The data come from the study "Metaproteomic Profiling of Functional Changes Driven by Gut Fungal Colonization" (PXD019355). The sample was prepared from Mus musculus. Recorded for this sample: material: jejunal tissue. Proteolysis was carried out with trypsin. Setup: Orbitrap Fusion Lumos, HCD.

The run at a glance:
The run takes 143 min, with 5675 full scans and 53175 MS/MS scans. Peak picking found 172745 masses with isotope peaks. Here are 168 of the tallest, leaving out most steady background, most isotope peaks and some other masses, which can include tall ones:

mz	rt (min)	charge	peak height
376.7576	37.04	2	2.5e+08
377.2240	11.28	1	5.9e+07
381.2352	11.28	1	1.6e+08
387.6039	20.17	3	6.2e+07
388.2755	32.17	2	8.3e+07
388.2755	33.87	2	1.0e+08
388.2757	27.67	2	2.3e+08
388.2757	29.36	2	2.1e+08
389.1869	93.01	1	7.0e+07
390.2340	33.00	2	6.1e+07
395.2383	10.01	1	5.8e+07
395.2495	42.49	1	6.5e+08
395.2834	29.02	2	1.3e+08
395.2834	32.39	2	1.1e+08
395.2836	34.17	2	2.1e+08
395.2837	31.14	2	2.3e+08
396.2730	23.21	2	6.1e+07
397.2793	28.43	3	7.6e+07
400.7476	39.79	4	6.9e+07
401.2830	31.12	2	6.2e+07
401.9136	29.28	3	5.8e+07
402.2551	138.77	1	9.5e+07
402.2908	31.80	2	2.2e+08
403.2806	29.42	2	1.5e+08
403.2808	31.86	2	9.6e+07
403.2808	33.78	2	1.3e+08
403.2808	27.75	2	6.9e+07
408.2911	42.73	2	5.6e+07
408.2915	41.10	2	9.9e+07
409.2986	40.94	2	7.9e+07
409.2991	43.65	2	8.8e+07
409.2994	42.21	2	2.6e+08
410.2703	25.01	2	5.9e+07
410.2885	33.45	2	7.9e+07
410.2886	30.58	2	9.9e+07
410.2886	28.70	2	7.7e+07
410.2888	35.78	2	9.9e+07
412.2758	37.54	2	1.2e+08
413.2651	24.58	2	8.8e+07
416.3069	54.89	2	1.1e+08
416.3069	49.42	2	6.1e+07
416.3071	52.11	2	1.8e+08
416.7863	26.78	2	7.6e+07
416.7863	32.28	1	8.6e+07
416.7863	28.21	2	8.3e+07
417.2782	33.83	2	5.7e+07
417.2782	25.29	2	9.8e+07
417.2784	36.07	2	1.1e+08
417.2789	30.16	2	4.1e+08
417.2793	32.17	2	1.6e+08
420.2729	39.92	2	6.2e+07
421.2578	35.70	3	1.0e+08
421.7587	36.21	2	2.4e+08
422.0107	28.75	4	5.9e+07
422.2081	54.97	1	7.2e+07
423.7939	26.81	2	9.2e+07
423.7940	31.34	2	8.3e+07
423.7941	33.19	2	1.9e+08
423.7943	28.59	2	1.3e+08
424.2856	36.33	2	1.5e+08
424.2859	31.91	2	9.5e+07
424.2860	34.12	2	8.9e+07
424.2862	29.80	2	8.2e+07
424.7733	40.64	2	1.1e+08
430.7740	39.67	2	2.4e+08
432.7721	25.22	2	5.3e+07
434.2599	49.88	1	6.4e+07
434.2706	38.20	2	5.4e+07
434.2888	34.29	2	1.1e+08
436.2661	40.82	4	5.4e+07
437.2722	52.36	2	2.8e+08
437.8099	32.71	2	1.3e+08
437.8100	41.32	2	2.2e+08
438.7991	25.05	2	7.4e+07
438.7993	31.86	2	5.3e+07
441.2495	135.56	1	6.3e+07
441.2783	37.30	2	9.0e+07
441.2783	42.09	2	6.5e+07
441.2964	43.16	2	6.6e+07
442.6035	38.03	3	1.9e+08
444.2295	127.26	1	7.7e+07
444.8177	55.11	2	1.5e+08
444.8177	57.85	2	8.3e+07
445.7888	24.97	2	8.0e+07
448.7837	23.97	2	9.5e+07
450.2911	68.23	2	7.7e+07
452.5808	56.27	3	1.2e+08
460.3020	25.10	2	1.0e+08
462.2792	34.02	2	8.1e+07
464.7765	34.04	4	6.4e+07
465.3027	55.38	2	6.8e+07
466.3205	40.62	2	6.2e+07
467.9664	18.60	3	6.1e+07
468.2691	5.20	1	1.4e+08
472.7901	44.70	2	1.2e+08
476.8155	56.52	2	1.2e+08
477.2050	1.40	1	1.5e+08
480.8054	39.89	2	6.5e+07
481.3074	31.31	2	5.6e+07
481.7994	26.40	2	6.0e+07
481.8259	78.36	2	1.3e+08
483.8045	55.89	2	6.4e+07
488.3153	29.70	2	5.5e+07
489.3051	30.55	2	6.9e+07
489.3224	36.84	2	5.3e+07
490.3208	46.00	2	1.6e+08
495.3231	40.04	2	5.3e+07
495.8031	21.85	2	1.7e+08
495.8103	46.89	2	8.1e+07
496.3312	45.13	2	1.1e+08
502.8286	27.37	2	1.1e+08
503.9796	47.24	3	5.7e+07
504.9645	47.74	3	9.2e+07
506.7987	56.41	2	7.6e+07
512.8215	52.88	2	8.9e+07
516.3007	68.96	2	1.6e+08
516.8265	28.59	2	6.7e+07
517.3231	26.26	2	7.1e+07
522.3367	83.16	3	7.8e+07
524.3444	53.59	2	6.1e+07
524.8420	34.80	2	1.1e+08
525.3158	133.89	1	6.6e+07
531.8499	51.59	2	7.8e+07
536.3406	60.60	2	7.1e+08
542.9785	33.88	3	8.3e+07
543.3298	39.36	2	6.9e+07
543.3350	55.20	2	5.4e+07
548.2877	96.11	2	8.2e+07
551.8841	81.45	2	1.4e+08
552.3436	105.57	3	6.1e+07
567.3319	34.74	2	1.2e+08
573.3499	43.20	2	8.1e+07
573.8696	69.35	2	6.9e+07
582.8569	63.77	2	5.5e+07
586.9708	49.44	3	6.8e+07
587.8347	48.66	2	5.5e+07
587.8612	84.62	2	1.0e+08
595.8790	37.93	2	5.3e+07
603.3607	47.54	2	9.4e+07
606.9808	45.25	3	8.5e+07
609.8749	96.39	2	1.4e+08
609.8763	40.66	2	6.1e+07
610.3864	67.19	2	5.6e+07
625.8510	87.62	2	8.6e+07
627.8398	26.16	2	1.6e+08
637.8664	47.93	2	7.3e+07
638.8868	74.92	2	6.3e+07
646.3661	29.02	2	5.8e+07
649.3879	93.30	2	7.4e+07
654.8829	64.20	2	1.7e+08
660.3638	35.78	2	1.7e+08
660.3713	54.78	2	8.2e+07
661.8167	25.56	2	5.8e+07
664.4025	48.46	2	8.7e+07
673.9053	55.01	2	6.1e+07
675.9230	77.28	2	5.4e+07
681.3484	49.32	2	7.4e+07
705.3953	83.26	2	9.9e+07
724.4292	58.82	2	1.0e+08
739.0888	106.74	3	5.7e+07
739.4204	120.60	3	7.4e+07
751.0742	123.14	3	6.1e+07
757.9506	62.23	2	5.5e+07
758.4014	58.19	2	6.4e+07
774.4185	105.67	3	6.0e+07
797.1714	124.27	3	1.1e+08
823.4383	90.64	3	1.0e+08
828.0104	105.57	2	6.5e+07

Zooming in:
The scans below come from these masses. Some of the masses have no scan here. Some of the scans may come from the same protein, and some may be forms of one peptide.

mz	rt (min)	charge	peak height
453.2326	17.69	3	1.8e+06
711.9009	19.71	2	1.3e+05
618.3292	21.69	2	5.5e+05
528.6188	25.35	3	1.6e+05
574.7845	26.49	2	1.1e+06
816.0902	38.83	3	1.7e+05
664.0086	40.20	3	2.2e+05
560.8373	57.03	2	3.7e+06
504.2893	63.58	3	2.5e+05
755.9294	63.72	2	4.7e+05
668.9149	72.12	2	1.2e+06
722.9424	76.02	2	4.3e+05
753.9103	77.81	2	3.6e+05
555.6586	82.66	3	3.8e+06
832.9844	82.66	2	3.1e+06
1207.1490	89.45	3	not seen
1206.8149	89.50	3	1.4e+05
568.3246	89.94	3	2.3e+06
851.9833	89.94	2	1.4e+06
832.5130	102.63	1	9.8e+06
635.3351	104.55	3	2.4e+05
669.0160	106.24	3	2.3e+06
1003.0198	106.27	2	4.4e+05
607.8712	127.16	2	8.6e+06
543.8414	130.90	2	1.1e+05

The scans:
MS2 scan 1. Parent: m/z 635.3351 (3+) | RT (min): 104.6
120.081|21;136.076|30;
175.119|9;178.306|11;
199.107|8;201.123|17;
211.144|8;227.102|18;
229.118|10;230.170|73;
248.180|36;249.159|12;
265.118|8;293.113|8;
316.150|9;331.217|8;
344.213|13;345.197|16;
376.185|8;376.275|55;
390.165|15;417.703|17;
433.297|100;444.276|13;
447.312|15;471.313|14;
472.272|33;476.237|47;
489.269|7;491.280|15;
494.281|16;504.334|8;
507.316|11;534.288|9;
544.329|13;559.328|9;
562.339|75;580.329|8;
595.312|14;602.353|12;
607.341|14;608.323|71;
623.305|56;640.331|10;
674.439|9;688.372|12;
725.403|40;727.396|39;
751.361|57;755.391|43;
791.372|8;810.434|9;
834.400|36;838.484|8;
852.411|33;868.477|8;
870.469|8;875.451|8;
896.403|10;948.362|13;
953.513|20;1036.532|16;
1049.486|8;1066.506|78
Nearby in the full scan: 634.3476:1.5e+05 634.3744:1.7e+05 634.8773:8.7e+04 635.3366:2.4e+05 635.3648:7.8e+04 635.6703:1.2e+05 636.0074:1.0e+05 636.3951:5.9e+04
What each peak is:
  376.28 y1 +K(tmt)
  433.30 y2 +G
  562.34 y3 +E
  725.40 y4 +Y
  838.48 y5 +L
  953.51 y6 +D
  345.20 b1 +(tmt)-D
  476.24 b2 +M
  623.31 b3 +F
  751.36 b4 +Q
  852.41 b5 +T
  1066.51 b7 +VD
  544.33 y3-H2O
  834.40 b5-H2O
  1049.49 b7-NH3
  595.31 a3
  201.12 int(TV)
  229.12 int(DL)
  265.12 int(YE-CO)
  293.11 int(YE)
  316.15 int(TVD)
  120.08 immonium F
  136.08 immonium Y
  230.17 intact tag
Leading candidate: (tmt)-DMFQTVDLYEGK(tmt), 99%
Source protein: Transgelin (Tagln, P37804)

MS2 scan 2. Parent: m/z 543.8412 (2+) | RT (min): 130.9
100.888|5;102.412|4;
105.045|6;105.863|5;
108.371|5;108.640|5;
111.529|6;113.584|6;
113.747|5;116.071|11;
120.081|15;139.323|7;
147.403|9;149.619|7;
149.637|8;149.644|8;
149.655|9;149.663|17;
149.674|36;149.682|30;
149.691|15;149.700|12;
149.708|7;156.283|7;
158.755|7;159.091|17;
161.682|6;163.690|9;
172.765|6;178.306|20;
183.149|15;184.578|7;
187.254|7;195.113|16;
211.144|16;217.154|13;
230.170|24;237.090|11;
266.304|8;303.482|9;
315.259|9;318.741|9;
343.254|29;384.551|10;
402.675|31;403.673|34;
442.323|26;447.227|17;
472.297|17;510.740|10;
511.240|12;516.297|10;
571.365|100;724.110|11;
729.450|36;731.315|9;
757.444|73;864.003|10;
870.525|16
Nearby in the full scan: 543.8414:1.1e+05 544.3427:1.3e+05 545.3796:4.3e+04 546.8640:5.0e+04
What each peak is:
  217.15 y2 +VV
  343.25 b1 +(tmt)-L
  442.32 b2 +V
  571.37 b3 +E
  757.44 b4 +W
  870.53 b5 +I
  315.26 a1
  729.45 a4
  159.09 immonium W
  230.17 intact tag
Leading candidate: (tmt)-LVEWIVV, 90%
Source protein: Transgelin (Tagln, P37804)

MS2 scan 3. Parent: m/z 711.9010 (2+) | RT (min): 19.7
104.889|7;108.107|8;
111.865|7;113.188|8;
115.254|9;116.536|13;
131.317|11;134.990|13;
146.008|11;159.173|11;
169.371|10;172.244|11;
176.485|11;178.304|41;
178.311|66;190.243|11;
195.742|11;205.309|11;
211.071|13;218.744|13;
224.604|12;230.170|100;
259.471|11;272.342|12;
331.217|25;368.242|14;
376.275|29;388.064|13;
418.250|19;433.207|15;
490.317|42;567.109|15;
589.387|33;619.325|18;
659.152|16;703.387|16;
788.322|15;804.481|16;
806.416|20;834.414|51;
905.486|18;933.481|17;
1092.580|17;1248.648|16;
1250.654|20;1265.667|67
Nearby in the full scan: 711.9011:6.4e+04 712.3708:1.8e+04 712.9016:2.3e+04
What each peak is:
  376.28 y1 +K(tmt)
  490.32 y2 +N
  589.39 y3 +V
  804.48 y5 +SQ
  1092.58 y8 +SSN
  331.22 b1 +(tmt)-T
  418.25 b2 +S
  619.33 b4 +SN
  834.41 b6 +SQ
  933.48 b7 +V
  806.42 a6
  905.49 a7
  703.39 precursor-NH3^2
  230.17 intact tag
Leading candidate: (tmt)-TSSNSQVNK(tmt), 99%
Source protein: Serine incorporator 3 (Serinc3, Q9QZI9)

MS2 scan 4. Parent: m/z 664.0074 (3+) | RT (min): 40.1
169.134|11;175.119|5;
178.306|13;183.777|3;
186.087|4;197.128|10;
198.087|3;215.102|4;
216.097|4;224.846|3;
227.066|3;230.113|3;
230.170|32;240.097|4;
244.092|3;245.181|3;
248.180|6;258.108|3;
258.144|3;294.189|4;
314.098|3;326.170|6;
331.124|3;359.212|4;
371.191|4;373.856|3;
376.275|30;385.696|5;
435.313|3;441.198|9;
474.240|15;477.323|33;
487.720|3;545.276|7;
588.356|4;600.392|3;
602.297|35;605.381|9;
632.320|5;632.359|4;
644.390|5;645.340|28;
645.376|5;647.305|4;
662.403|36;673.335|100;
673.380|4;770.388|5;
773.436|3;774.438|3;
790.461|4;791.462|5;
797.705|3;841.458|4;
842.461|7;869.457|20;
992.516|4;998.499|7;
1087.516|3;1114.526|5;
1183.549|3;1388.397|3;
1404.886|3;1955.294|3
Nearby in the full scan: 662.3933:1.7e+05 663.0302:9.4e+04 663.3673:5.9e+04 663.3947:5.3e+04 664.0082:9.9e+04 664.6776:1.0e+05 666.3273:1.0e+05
What each peak is:
  376.28 y1 +K(tmt)
  477.32 y2 +T
  605.38 y3 +Q
  662.40 y4 +G
  790.46 y5 +Q
  992.52 y7 +DS
  359.21 b1 +(tmt)-E
  474.24 b2 +D
  545.28 b3 +A
  602.30 b4 +G
  673.34 b5 +A
  770.39 b6 +P
  869.46 b7 +V
  998.50 b8 +E
  588.36 y3-NH3
  294.19 y3-H2O^2
  644.39 y4-H2O
  645.38 y4-NH3
  773.44 y5-NH3
  645.34 a5
  841.46 a7
  169.13 int(PV-CO)
  186.09 int(QG)
  197.13 int(PV)
  198.09 int(SQ-H2O)
  216.10 int(SQ)
  230.11 int(QT)
  244.09 int(DAG)
  326.17 int(PVE)
  331.12 int(DSQ)
  441.20 int(PVED)
  230.17 intact tag
  774.44 y5-NH3 13C
Leading candidate: (tmt)-EDAGAPVEDSQGQTK(tmt), 99%
Source protein: Secretogranin-1 (Chgb, P16014)

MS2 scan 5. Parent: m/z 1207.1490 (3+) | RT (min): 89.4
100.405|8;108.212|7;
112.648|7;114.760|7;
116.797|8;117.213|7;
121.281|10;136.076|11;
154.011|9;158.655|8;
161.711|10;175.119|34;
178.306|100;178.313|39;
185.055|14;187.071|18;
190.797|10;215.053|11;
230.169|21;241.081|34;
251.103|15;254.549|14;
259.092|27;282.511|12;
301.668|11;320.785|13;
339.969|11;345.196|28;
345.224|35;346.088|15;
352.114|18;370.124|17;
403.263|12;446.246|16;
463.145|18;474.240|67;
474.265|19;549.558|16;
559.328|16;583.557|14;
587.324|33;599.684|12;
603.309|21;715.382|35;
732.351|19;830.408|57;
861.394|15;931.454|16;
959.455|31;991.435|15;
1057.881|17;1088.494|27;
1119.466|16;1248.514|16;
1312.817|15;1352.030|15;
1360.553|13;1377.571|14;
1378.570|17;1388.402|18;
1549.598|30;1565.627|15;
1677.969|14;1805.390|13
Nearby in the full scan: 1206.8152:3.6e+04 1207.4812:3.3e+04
What each peak is:
  175.12 y1 +R
  345.22 y3 +GL
  474.27 y4 +E
  603.31 y5 +E
  732.35 y6 +E
  861.39 y7 +E
  1248.51 y10 +EEE
  1377.57 y11 +E
  345.20 b1 +(tmt)-D
  474.24 b2 +E
  587.32 b3 +I
  715.38 b4 +Q
  830.41 b5 +D
  959.46 b6 +E
  1088.49 b7 +E
  446.25 a2
  559.33 a3
  931.45 a6
  187.07 int(EG)
  241.08 int(EE-H2O)
  259.09 int(EE)
  346.09 int(DDD)
  136.08 immonium Y
  230.17 intact tag
  1378.57 y11 13C
Leading candidate: (tmt)-DEIQDEEDDDDYVDEGEEEEEEEEEGLR selected as M+2, 99%
Source protein: Acidic leucine-rich nuclear phosphoprotein 32 family member E (Anp32e, P97822)

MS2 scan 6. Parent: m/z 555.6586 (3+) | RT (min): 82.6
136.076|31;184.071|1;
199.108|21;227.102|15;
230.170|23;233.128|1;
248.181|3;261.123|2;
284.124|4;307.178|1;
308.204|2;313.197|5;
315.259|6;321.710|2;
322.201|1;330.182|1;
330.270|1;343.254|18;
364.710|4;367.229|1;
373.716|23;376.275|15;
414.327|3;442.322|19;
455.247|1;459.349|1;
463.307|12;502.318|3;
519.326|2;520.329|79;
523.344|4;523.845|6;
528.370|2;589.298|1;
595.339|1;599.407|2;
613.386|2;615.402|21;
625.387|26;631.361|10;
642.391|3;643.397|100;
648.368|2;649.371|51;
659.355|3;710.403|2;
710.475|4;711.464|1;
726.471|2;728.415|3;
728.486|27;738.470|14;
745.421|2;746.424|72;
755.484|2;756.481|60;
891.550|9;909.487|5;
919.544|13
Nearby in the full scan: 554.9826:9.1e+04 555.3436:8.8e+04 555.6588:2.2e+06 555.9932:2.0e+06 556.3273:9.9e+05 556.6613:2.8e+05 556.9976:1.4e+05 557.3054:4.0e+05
What each peak is:
  376.28 y1 +K(tmt)
  463.31 y2 +S
  520.33 y3 +G
  649.37 y4 +E
  746.42 y5 +P
  373.72 y5^2
  909.49 y6 +Y
  455.25 y6^2
  343.25 b1 +(tmt)-L
  442.32 b2 +V
  643.40 b4 +NS
  756.48 b5 +L
  919.54 b6 +Y
  502.32 y3-H2O
  631.36 y4-H2O
  728.42 y5-H2O
  364.71 y5-H2O^2
  625.39 b4-H2O
  738.47 b5-H2O
  315.26 a1
  414.33 a2
  528.37 a3
  615.40 a4
  728.49 a5
  891.55 a6
  199.11 int(PE-CO)
  227.10 int(PE)
  233.13 int(YP-CO)
  261.12 int(YP)
  284.12 int(PEG)
  136.08 immonium Y
  230.17 intact tag
Leading candidate: (tmt)-LVNSLYPEGSK(tmt), 99%
Source protein: Transgelin (Tagln, P37804)

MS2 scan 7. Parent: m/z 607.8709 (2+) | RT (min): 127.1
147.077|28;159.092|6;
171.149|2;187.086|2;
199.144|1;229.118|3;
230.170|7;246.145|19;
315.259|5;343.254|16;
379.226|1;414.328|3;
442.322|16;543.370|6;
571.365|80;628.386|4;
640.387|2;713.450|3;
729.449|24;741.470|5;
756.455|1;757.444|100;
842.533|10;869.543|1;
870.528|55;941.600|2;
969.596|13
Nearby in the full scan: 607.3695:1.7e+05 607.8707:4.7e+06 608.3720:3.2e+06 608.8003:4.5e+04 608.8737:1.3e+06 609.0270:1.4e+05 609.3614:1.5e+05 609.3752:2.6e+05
Relative to scan 2, this peptide measures about 128.06 Da heavier. The peaks in common include that scan's b1, b2, b3, b4 and b5.
What each peak is:
  147.08 y1 +Q
  246.15 y2 +V
  343.25 b1 +(tmt)-L
  442.32 b2 +V
  571.37 b3 +E
  757.44 b4 +W
  870.53 b5 +I
  969.60 b6 +V
  229.12 y2-NH3
  315.26 a1
  414.33 a2
  543.37 a3
  729.45 a4
  842.53 a5
  941.60 a6
  171.15 int(VV-CO)
  199.14 int(VV)
  159.09 immonium W
  230.17 intact tag
Leading candidate: (tmt)-LVEWIVVQ, 99%
Source protein: Transgelin (Tagln, P37804)

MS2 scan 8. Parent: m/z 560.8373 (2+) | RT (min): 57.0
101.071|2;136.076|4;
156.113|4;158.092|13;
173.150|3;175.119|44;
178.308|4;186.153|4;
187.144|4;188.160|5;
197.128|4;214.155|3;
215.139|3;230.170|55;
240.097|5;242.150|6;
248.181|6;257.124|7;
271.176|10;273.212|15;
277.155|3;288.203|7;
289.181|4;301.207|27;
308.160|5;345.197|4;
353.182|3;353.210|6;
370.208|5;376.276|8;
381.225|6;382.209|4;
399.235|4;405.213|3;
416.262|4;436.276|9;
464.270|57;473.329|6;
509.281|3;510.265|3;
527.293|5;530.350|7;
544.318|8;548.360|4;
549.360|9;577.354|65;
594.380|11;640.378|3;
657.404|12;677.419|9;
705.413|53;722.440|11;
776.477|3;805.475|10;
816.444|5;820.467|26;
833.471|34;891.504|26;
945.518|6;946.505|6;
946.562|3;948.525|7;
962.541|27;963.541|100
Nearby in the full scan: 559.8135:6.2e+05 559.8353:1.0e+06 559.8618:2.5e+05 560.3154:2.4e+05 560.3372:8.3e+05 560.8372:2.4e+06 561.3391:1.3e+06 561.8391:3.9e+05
What each peak is:
  175.12 y1 +R
  288.20 y2 +L
  416.26 y3 +Q
  544.32 y4 +Q
  657.40 y5 +L
  820.47 y6 +Y
  301.21 b1 +(tmt)-A
  464.27 b2 +Y
  577.35 b3 +L
  705.41 b4 +Q
  833.47 b5 +Q
  946.56 b6 +L
  158.09 y1-NH3
  271.18 y2-NH3
  399.24 y3-NH3
  527.29 y4-NH3
  640.38 y5-NH3
  816.44 b5-NH3
  273.21 a1
  436.28 a2
  549.36 a3
  677.42 a4
  805.48 a5
  214.16 int(LQ-CO)
  242.15 int(LQ)
  257.12 int(QQ)
  277.16 int(YL)
  370.21 int(LQQ)
  405.21 int(YLQ)
  101.07 immonium Q
  136.08 immonium Y
  230.17 intact tag
Leading candidate: (tmt)-AYLQQLR, 99%
Source protein: Actin-related protein 2/3 complex subunit 3 (Arpc3, Q9JM76)

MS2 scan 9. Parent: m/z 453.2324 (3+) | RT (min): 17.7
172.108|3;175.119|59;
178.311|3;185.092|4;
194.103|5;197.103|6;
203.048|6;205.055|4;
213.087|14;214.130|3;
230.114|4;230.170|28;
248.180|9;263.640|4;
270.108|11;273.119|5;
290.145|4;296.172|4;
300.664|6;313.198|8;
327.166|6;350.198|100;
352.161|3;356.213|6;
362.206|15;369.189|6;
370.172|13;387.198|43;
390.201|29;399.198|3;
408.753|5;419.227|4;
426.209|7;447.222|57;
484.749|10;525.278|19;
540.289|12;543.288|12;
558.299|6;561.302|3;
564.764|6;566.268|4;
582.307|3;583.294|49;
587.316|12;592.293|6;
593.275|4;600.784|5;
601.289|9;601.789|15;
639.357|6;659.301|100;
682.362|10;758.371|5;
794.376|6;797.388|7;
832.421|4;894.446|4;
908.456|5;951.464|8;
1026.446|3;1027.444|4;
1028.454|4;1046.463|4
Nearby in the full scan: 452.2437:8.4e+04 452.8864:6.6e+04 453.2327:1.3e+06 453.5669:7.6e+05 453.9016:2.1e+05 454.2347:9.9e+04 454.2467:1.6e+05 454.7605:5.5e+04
What each peak is:
  175.12 y1 +R
  290.15 y2 +D
  387.20 y3 +P
  194.10 y3^2
  300.66 y5^2 +GR
  350.20 y6^2 +V
  484.75 y9^2 +GPD
  390.20 b1 +(tmt)-C(cam)
  447.22 b2 +G
  659.30 b4 +PD
  758.37 b5 +V
  592.29 b9^2
  273.12 y2-NH3
  369.19 y3-H2O
  370.17 y3-NH3
  263.64 y4-NH3^2
  582.31 y5-H2O
  583.29 y5-NH3
  682.36 y6-NH3
  399.20 y7-NH3^2
  894.45 y8-NH3
  951.46 y9-NH3
  797.39 b6-H2O
  362.21 a1
  419.23 a2
  185.09 int(PD-CO)
  213.09 int(PD)
  214.13 int(GR)
  270.11 int(GPD)
  313.20 int(VGR)
  426.21 int(GRPD)
  525.28 int(PDVGR)
  230.17 intact tag
Leading candidate: (tmt)-C(cam)GPDVGRPDR, 99%
Source protein: Transgelin (Tagln, P37804)

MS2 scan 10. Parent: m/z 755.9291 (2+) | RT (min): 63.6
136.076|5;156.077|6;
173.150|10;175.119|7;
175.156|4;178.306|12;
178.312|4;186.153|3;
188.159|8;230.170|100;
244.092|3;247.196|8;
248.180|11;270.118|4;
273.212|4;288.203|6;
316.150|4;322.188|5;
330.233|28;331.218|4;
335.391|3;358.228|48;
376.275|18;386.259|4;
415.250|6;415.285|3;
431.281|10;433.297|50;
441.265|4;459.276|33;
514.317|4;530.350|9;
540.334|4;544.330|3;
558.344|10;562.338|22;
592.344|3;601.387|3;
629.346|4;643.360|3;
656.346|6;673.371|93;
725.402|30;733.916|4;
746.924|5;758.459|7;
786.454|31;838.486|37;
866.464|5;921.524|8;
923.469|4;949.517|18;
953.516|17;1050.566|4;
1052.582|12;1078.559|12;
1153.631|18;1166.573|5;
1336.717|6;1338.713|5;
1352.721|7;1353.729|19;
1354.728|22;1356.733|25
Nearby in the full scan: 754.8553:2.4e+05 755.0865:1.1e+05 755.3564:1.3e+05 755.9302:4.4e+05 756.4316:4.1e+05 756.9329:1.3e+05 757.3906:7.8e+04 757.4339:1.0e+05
Compared with scan 1, the neutral mass is about 393.14 Da lighter. Recurring here: that scan's y1, y2, y3, y4, y5 and y6. Shifted by that mass: scan 1's b4 to 358.23 (b1 here), b5 to 459.28 (b2 here), b7 to 673.37 (b4 here).
What each peak is:
  376.28 y1 +K(tmt)
  433.30 y2 +G
  562.34 y3 +E
  725.40 y4 +Y
  838.49 y5 +L
  953.52 y6 +D
  1052.58 y7 +V
  1153.63 y8 +T
  358.23 b1 +(tmt)-Q
  459.28 b2 +T
  558.34 b3 +V
  673.37 b4 +D
  786.45 b5 +L
  949.52 b6 +Y
  1078.56 b7 +E
  415.29 y2-H2O
  544.33 y3-H2O
  441.27 b2-H2O
  540.33 b3-H2O
  656.35 b4-NH3
  330.23 a1
  431.28 a2
  530.35 a3
  758.46 a5
  921.52 a6
  1050.57 a7
  746.92 precursor-H2O^2
  316.15 int(TVD)
  136.08 immonium Y
  230.17 intact tag
Leading candidate: (tmt)-QTVDLYEGK(tmt), 99%
Source protein: Transgelin (Tagln, P37804)

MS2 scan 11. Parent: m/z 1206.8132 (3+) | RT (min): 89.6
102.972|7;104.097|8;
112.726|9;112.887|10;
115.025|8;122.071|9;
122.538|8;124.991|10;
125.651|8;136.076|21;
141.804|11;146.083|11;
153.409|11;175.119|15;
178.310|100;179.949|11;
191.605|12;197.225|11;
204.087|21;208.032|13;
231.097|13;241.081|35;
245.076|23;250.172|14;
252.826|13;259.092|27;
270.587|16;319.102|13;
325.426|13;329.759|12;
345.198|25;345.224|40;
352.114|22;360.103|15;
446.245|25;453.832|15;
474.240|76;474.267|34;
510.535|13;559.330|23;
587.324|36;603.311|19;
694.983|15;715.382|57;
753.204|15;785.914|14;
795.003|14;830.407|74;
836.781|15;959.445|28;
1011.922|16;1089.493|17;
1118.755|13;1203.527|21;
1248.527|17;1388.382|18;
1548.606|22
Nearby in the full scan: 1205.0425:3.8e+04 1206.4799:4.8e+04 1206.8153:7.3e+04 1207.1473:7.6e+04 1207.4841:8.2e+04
What each peak is:
  175.12 y1 +R
  345.22 y3 +GL
  474.27 y4 +E
  603.31 y5 +E
  1248.53 y10
  345.20 b1 +(tmt)-D
  474.24 b2 +E
  587.32 b3 +I
  715.38 b4 +Q
  830.41 b5 +D
  959.45 b6 +E
  1203.53 b8 +ED
  1548.61 b11 +DDD
  446.25 a2
  559.33 a3
  231.10 int(EE-CO)
  241.08 int(EE-H2O)
  245.08 int(DE)
  259.09 int(EE)
  360.10 int(EDD)
  136.08 immonium Y
Leading candidate: (tmt)-DEIQDEEDDDDYVDEGEEEEEEEEEGLR selected as M+1, 90%
Source protein: Acidic leucine-rich nuclear phosphoprotein 32 family member E (Anp32e, P97822)

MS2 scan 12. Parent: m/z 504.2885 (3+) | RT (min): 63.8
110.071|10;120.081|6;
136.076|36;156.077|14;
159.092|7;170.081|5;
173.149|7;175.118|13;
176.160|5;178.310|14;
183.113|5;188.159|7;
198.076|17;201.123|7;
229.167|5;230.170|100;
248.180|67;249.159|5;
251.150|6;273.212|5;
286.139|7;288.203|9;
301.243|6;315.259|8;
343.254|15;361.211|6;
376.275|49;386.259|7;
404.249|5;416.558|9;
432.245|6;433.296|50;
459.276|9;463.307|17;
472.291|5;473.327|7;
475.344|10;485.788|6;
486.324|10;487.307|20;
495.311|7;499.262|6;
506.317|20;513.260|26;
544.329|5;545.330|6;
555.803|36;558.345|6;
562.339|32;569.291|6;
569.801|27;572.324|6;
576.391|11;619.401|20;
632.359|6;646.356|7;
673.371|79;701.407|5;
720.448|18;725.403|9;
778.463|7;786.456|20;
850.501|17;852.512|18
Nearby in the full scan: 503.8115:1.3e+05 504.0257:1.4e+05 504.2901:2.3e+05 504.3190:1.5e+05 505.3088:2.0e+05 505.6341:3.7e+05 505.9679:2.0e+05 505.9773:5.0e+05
The same neutral mass as scan 10, in a different charge state and at about the same time. Recurring here: scan 10's b2, b3, b4, b5, y1, y2, y3 and y4.
What each peak is:
  376.28 y1 +K(tmt)
  433.30 y2 +G
  562.34 y3 +E
  725.40 y4 +Y
  459.28 b2 +(tmt)-QT
  558.35 b3 +V
  673.37 b4 +D
  786.46 b5 +L
  544.33 y3-H2O
  136.08 immonium Y
  230.17 intact tag
Leading candidate: (tmt)-QTVDLYEGK(tmt), 99%
Source protein: Transgelin (Tagln, P37804)

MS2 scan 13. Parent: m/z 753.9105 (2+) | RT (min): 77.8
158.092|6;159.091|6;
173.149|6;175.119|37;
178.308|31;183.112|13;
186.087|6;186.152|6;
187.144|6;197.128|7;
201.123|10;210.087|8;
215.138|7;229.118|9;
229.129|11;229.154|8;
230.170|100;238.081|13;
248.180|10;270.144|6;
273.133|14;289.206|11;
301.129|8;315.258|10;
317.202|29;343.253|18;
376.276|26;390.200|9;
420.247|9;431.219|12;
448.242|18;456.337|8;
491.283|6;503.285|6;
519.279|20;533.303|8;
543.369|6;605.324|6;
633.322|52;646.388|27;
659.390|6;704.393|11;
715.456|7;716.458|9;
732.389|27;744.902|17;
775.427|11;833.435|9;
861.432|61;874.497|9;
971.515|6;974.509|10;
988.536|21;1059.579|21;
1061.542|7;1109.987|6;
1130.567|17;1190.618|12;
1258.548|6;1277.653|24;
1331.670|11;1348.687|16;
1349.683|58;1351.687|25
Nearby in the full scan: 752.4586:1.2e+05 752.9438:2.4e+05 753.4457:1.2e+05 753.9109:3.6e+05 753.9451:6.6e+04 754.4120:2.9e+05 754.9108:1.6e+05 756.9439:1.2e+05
What each peak is:
  175.12 y1 +R
  533.30 y5
  646.39 y6 +L
  775.43 y7 +E
  874.50 y8 +V
  988.54 y9 +N
  1059.58 y10 +A
  1190.62 y11 +M
  317.20 b1 +(tmt)-S
  448.24 b2 +M
  519.28 b3 +A
  633.32 b4 +N
  732.39 b5 +V
  861.43 b6 +E
  974.51 b7 +L
  1061.54 b8 +S
  158.09 y1-NH3
  229.13 y2-NH3
  971.52 y9-NH3
  1130.57 b9-H2O
  289.21 a1
  420.25 a2
  491.28 a3
  605.32 a4
  704.39 a5
  833.44 a6
  744.90 precursor-H2O^2
  183.11 int(LS-H2O)
  186.09 int(AN)
  201.12 int(LS)
  229.12 int(VE)
  230.17 intact tag
Leading candidate: (tmt)-SMANVELSSLAR, 99%
Source protein: Acidic leucine-rich nuclear phosphoprotein 32 family member E (Anp32e, P97822)

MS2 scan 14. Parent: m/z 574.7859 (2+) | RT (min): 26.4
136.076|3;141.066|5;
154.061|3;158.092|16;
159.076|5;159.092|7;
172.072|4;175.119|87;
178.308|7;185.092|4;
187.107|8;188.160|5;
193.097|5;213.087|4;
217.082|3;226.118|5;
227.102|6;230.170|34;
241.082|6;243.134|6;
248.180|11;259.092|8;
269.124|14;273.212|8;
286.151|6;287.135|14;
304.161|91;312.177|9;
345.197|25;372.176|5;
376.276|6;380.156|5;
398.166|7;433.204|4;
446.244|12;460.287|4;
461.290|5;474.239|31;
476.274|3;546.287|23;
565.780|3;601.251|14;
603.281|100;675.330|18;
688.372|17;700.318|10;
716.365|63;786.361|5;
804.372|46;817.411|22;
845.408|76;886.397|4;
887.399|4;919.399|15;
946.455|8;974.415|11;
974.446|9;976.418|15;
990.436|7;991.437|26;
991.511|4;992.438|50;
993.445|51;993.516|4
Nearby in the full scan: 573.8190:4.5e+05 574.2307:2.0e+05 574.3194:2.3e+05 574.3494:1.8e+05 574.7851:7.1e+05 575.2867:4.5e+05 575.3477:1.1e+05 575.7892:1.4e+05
What each peak is:
  175.12 y1 +R
  304.16 y2 +E
  433.20 y3 +E
  546.29 y4 +L
  675.33 y5 +E
  804.37 y6 +E
  345.20 b1 +(tmt)-D
  474.24 b2 +E
  603.28 b3 +E
  716.37 b4 +L
  845.41 b5 +E
  974.45 b6 +E
  158.09 y1-NH3
  286.15 y2-H2O
  287.14 y2-NH3
  786.36 y6-H2O
  446.24 a2
  688.37 a4
  817.41 a5
  946.46 a6
  565.78 precursor-H2O^2
  241.08 int(EE-H2O)
  243.13 int(EL)
  259.09 int(EE)
  372.18 int(EEL)
  230.17 intact tag
Leading candidate: (tmt)-DEELEER, 99%
Source protein: Transgelin (Tagln, P37804) (or a close relative)

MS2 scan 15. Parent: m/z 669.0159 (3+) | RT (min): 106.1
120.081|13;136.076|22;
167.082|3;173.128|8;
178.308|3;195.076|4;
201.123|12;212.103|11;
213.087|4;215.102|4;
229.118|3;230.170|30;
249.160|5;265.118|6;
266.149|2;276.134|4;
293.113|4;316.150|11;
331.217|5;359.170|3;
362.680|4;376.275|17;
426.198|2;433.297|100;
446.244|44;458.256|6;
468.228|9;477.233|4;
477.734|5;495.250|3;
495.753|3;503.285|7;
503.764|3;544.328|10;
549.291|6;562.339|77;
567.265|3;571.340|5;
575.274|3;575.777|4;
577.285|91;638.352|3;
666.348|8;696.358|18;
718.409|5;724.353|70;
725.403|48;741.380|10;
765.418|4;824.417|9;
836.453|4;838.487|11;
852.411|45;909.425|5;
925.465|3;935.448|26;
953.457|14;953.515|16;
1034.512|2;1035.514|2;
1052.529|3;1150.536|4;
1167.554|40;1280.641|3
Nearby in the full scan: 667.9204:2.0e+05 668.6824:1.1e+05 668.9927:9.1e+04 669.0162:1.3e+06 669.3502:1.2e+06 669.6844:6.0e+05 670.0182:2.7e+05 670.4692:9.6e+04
Compared with scan 1, this peptide measures about 101.04 Da heavier. The peaks in common include scan 1's y1, y2, y3, y4, y5 and y6. Moved by the same mass: scan 1's b1 to 446.24 (b2 here), b2 to 577.29 (b3 here), b3 to 724.35 (b4 here), b4 to 852.41 (b5 here), b5 to 953.46 (b6 here).
What each peak is:
  376.28 y1 +K(tmt)
  433.30 y2 +G
  562.34 y3 +E
  725.40 y4 +Y
  838.49 y5 +L
  953.52 y6 +D
  331.22 b1 +(tmt)-T
  446.24 b2 +D
  577.29 b3 +M
  724.35 b4 +F
  852.41 b5 +Q
  953.46 b6 +T
  1052.53 b7 +V
  1167.55 b8 +D
  1280.64 b9 +L
  544.33 y3-H2O
  935.45 b6-H2O
  1034.51 b7-H2O
  1150.54 b8-NH3
  549.29 a3
  696.36 a4
  824.42 a5
  925.47 a6
  173.13 int(TV-CO)
  201.12 int(TV)
  215.10 int(VD)
  229.12 int(DL)
  265.12 int(YE-CO)
  276.13 int(FQ)
  293.11 int(YE)
  316.15 int(TVD)
  120.08 immonium F
  136.08 immonium Y
  230.17 intact tag
  1035.51 b7-H2O 13C
Leading candidate: (tmt)-TDMFQTVDLYEGK(tmt), 99%
Source protein: Transgelin (Tagln, P37804)

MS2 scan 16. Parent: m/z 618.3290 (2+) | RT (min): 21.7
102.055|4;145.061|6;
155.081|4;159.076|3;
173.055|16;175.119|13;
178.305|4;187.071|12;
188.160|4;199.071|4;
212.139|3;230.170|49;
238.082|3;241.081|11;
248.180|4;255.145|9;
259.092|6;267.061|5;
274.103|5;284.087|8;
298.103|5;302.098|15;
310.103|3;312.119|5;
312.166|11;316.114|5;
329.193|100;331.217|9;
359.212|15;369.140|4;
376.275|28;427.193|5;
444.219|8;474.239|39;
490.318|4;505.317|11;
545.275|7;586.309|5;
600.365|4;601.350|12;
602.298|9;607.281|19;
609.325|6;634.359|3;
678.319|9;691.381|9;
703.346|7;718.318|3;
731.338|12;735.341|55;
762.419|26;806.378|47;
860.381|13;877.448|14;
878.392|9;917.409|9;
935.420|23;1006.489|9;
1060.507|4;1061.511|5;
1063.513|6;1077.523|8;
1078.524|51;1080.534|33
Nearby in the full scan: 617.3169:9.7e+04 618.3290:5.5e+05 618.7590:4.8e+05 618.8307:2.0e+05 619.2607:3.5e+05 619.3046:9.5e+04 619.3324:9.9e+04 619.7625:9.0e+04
What each peak is:
  376.28 y1 +K(tmt)
  505.32 y2 +E
  634.36 y3 +E
  691.38 y4 +G
  762.42 y5 +A
  877.45 y6 +D
  359.21 b1 +(tmt)-E
  474.24 b2 +D
  545.28 b3 +A
  602.30 b4 +G
  731.34 b5 +E
  860.38 b6 +E
  331.22 a1
  703.35 a5
  609.33 precursor-H2O^2
  298.10 int(GEE-H2O)
  316.11 int(GEE)
  102.06 immonium E
  230.17 intact tag
Leading candidate: (tmt)-EDAGEEK(tmt), 99%
Source protein: Secretogranin-1 (Chgb, P16014)

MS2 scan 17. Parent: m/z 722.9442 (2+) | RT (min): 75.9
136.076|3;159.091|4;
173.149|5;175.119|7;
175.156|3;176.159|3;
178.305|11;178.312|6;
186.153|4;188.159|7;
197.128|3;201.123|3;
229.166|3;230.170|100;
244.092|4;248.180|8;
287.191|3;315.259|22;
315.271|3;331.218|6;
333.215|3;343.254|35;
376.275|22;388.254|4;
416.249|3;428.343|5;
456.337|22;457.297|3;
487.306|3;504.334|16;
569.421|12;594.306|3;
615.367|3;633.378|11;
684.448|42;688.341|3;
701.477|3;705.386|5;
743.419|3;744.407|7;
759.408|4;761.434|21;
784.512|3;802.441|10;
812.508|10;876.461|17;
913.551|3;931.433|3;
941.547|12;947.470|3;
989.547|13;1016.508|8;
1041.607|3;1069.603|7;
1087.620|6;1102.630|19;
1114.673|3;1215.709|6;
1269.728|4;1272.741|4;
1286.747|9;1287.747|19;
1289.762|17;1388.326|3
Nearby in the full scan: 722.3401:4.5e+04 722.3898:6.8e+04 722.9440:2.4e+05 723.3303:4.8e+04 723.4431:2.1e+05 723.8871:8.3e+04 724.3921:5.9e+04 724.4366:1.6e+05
What each peak is:
  376.28 y1 +K(tmt)
  504.33 y2 +Q
  633.38 y3 +E
  761.43 y4 +Q
  876.46 y5 +D
  989.55 y6 +L
  1102.63 y7 +L
  343.25 b1 +(tmt)-L
  456.34 b2 +L
  569.42 b3 +L
  684.45 b4 +D
  812.51 b5 +Q
  941.55 b6 +E
  1069.60 b7 +Q
  487.31 y2-NH3
  615.37 y3-H2O
  743.42 y4-H2O
  744.41 y4-NH3
  315.26 a1
  428.34 a2
  784.51 a5
  913.55 a6
  1041.61 a7
  244.09 int(DQ)
  230.17 intact tag
Leading candidate: (tmt)-LLLDQEQK(tmt), 99%
Source protein: DnaJ homolog subfamily C member 8 (Dnajc8, Q6NZB0)

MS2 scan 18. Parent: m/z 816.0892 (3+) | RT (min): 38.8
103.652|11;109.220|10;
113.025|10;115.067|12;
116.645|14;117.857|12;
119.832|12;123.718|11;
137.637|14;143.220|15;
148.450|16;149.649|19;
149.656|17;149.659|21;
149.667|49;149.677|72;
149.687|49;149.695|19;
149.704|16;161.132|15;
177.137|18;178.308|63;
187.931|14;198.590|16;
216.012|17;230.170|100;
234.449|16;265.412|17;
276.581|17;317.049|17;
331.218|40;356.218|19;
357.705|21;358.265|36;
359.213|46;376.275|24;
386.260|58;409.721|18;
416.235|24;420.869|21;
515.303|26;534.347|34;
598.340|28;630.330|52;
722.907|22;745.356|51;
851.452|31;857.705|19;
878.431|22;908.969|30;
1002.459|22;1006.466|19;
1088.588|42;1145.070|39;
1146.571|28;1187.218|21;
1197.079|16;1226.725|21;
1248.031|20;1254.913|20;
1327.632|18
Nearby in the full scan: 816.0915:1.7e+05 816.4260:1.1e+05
What each peak is:
  376.28 y1 +K(tmt)
  534.35 y3 +AS
  1088.59 y8
  722.91 y11^2 +SLR
  851.45 y13^2 +QE
  908.97 y14^2 +D
  359.21 b1 +(tmt)-E
  416.24 b2 +G
  515.30 b3 +V
  630.33 b4 +D
  745.36 b5 +D
  1002.46 b7 +QE
  358.27 y1-H2O
  331.22 a1
  230.17 intact tag
Leading candidate: (tmt)-EGVDDQESLRPSNQQASK(tmt), 99%
Source protein: Secretogranin-1 (Chgb, P16014)

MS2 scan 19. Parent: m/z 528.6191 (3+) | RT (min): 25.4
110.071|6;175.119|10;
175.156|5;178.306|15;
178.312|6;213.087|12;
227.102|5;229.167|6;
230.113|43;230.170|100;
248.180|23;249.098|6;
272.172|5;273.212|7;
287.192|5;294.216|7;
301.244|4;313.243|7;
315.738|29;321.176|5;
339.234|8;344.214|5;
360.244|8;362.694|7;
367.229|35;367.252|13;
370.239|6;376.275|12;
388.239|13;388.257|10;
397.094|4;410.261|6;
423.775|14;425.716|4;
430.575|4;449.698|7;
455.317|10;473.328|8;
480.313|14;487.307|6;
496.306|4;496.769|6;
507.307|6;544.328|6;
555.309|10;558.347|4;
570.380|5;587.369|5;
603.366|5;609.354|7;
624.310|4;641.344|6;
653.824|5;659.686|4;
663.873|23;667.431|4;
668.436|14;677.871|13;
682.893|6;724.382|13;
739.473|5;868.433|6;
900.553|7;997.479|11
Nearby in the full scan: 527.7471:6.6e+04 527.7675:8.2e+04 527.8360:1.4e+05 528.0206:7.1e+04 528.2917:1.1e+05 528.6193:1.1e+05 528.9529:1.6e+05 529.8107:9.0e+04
What each peak is:
  230.11 y2 +PN
  587.37 y3 +K(tmt)
  367.23 b1 +(tmt)-H
  480.31 b2 +I
  609.35 b3 +E
  724.38 b4 +D
  362.69 b4^2
  868.43 b6 +SG
  997.48 b7 +E
  677.87 b8^2 +K(tmt)
  213.09 y2-NH3
  425.72 b6-H2O^2
  339.23 a1
  544.33 int(GEK(tmt))
  110.07 immonium H
  230.17 intact tag
Leading candidate: (tmt)-HIEDSGEK(tmt)PN, 99%
Source protein: Secretogranin-1 (Chgb, P16014)

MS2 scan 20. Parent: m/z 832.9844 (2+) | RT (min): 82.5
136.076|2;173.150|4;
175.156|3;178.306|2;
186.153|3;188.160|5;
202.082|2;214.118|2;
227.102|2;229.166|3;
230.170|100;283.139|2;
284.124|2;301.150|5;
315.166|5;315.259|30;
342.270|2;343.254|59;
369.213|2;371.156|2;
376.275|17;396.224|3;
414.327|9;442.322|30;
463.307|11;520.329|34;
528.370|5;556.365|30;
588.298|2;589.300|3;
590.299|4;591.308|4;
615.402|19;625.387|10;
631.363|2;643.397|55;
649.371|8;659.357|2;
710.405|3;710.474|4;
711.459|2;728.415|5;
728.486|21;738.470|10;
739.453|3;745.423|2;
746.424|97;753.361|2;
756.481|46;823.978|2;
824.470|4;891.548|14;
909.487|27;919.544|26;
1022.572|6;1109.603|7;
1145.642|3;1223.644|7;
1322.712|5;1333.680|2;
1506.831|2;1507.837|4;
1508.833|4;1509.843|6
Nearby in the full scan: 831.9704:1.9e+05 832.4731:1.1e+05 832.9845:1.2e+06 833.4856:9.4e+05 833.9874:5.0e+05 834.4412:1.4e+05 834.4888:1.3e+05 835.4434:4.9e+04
The same neutral mass as scan 6, at another charge and at about the same time. Shared peaks include that scan's b5, b6, y1, y2, y3, y4, y5 and y6.
What each peak is:
  376.28 y1 +K(tmt)
  463.31 y2 +S
  520.33 y3 +G
  649.37 y4 +E
  746.42 y5 +P
  909.49 y6 +Y
  1022.57 y7 +L
  1109.60 y8 +S
  1223.64 y9 +N
  1322.71 y10 +V
  343.25 b1 +(tmt)-L
  442.32 b2 +V
  556.37 b3 +N
  643.40 b4 +S
  756.48 b5 +L
  919.54 b6 +Y
  1145.64 b8 +PE
  631.36 y4-H2O
  728.42 y5-H2O
  625.39 b4-H2O
  738.47 b5-H2O
  739.45 b5-NH3
  315.26 a1
  414.33 a2
  528.37 a3
  615.40 a4
  728.49 a5
  891.55 a6
  823.98 precursor-H2O^2
  824.47 precursor-NH3^2
  202.08 int(NS)
  214.12 int(VN)
  227.10 int(PE)
  283.14 int(VNS-H2O)
  284.12 int(PEG)
  301.15 int(VNS)
  315.17 int(NSL)
  371.16 int(PEGS)
  136.08 immonium Y
  230.17 intact tag
Leading candidate: (tmt)-LVNSLYPEGSK(tmt), 99%
Source protein: Transgelin (Tagln, P37804)

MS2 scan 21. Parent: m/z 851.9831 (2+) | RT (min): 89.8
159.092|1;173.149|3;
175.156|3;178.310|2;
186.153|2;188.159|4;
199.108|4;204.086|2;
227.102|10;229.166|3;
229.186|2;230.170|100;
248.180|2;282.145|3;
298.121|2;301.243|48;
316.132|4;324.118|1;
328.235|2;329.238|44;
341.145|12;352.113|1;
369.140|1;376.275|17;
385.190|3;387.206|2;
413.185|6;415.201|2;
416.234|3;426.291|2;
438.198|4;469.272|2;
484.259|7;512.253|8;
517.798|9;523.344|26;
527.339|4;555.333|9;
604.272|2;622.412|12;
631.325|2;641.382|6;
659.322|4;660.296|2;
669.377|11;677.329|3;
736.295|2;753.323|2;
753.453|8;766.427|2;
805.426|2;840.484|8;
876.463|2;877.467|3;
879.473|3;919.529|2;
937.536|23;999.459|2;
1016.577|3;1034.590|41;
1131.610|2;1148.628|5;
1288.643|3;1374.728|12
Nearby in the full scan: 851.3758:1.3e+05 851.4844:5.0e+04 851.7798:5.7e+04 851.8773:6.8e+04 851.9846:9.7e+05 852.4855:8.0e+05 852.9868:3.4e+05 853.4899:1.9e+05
What each peak is:
  376.28 y1 +K(tmt)
  523.34 y2 +F
  622.41 y3 +V
  753.45 y4 +M
  840.48 y5 +S
  937.54 y6 +P
  469.27 y6^2
  1034.59 y7 +P
  517.80 y7^2
  1148.63 y8 +N
  1374.73 y10 +PE
  329.24 b1 +(tmt)-V
  426.29 b2 +P
  555.33 b3 +E
  669.38 b4 +N
  766.43 b5 +P
  919.53 y6-H2O
  1016.58 y7-H2O
  1131.61 y8-NH3
  301.24 a1
  527.34 a3
  641.38 a4
  199.11 int(PE-CO)
  227.10 int(PE)
  282.15 int(PPS)
  298.12 int(PSM-H2O)
  316.13 int(PSM)
  341.15 int(PEN)
  413.19 int(PPSM)
  415.20 int(PSMV)
  438.20 int(PENP)
  512.25 int(PPSMV)
  659.32 int(PPSMVF)
  230.17 intact tag
Leading candidate: (tmt)-VPENPPSMVFK(tmt), 99%
Source protein: Transgelin (Tagln, P37804)

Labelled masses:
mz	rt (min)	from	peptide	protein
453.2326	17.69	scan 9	(tmt)-C(cam)GPDVGRPDR	Tagln
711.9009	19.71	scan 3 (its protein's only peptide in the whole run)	(tmt)-TSSNSQVNK(tmt)	Serinc3 (rests on one peptide)
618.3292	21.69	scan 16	(tmt)-EDAGEEK(tmt)	Chgb
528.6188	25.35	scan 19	(tmt)-HIEDSGEK(tmt)PN	Chgb
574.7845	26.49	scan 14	(tmt)-DEELEER	Tagln (or a close relative)
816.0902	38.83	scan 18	(tmt)-EGVDDQESLRPSNQQASK(tmt)	Chgb
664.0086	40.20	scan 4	(tmt)-EDAGAPVEDSQGQTK(tmt)	Chgb
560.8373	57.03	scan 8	(tmt)-AYLQQLR	Arpc3
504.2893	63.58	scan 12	(tmt)-QTVDLYEGK(tmt)	Tagln
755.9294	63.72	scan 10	(tmt)-QTVDLYEGK(tmt)	Tagln
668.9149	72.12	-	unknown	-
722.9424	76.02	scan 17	(tmt)-LLLDQEQK(tmt)	Dnajc8
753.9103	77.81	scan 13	(tmt)-SMANVELSSLAR	Anp32e
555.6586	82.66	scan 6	(tmt)-LVNSLYPEGSK(tmt)	Tagln
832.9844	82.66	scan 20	(tmt)-LVNSLYPEGSK(tmt)	Tagln
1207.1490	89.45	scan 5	(tmt)-DEIQDEEDDDDYVDEGEEEEEEEEEGLR selected as M+2	Anp32e
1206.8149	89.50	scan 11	(tmt)-DEIQDEEDDDDYVDEGEEEEEEEEEGLR selected as M+1	Anp32e
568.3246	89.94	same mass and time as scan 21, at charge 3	(tmt)-VPENPPSMVFK(tmt)	Tagln
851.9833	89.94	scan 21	(tmt)-VPENPPSMVFK(tmt)	Tagln
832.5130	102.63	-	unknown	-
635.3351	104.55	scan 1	(tmt)-DMFQTVDLYEGK(tmt)	Tagln
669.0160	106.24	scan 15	(tmt)-TDMFQTVDLYEGK(tmt)	Tagln
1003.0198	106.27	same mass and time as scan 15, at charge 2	(tmt)-TDMFQTVDLYEGK(tmt)	Tagln
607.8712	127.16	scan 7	(tmt)-LVEWIVVQ	Tagln
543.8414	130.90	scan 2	(tmt)-LVEWIVV	Tagln

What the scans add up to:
- Scans 1, 2, 6, 7, 9, 10, 12, 14, 15, 20 and 21: 9 peptides of Transgelin (Tagln, P37804). These scans cover residues 23-47, 65-75, 79-89 and 109-121 of its 201 residues. 1 of the peptides could also come from a close relative.
- Scans 4, 16, 18 and 19: 4 peptides of Secretogranin-1 (Chgb, P16014). These scans cover residues 102-116, 131-148, 178-184 and 186-195 of its 677 residues.
- Scans 5, 11 and 13: 2 peptides of Acidic leucine-rich nuclear phosphoprotein 32 family member E (Anp32e, P97822). These scans cover residues 48-59 and 216-243 of its 260 residues.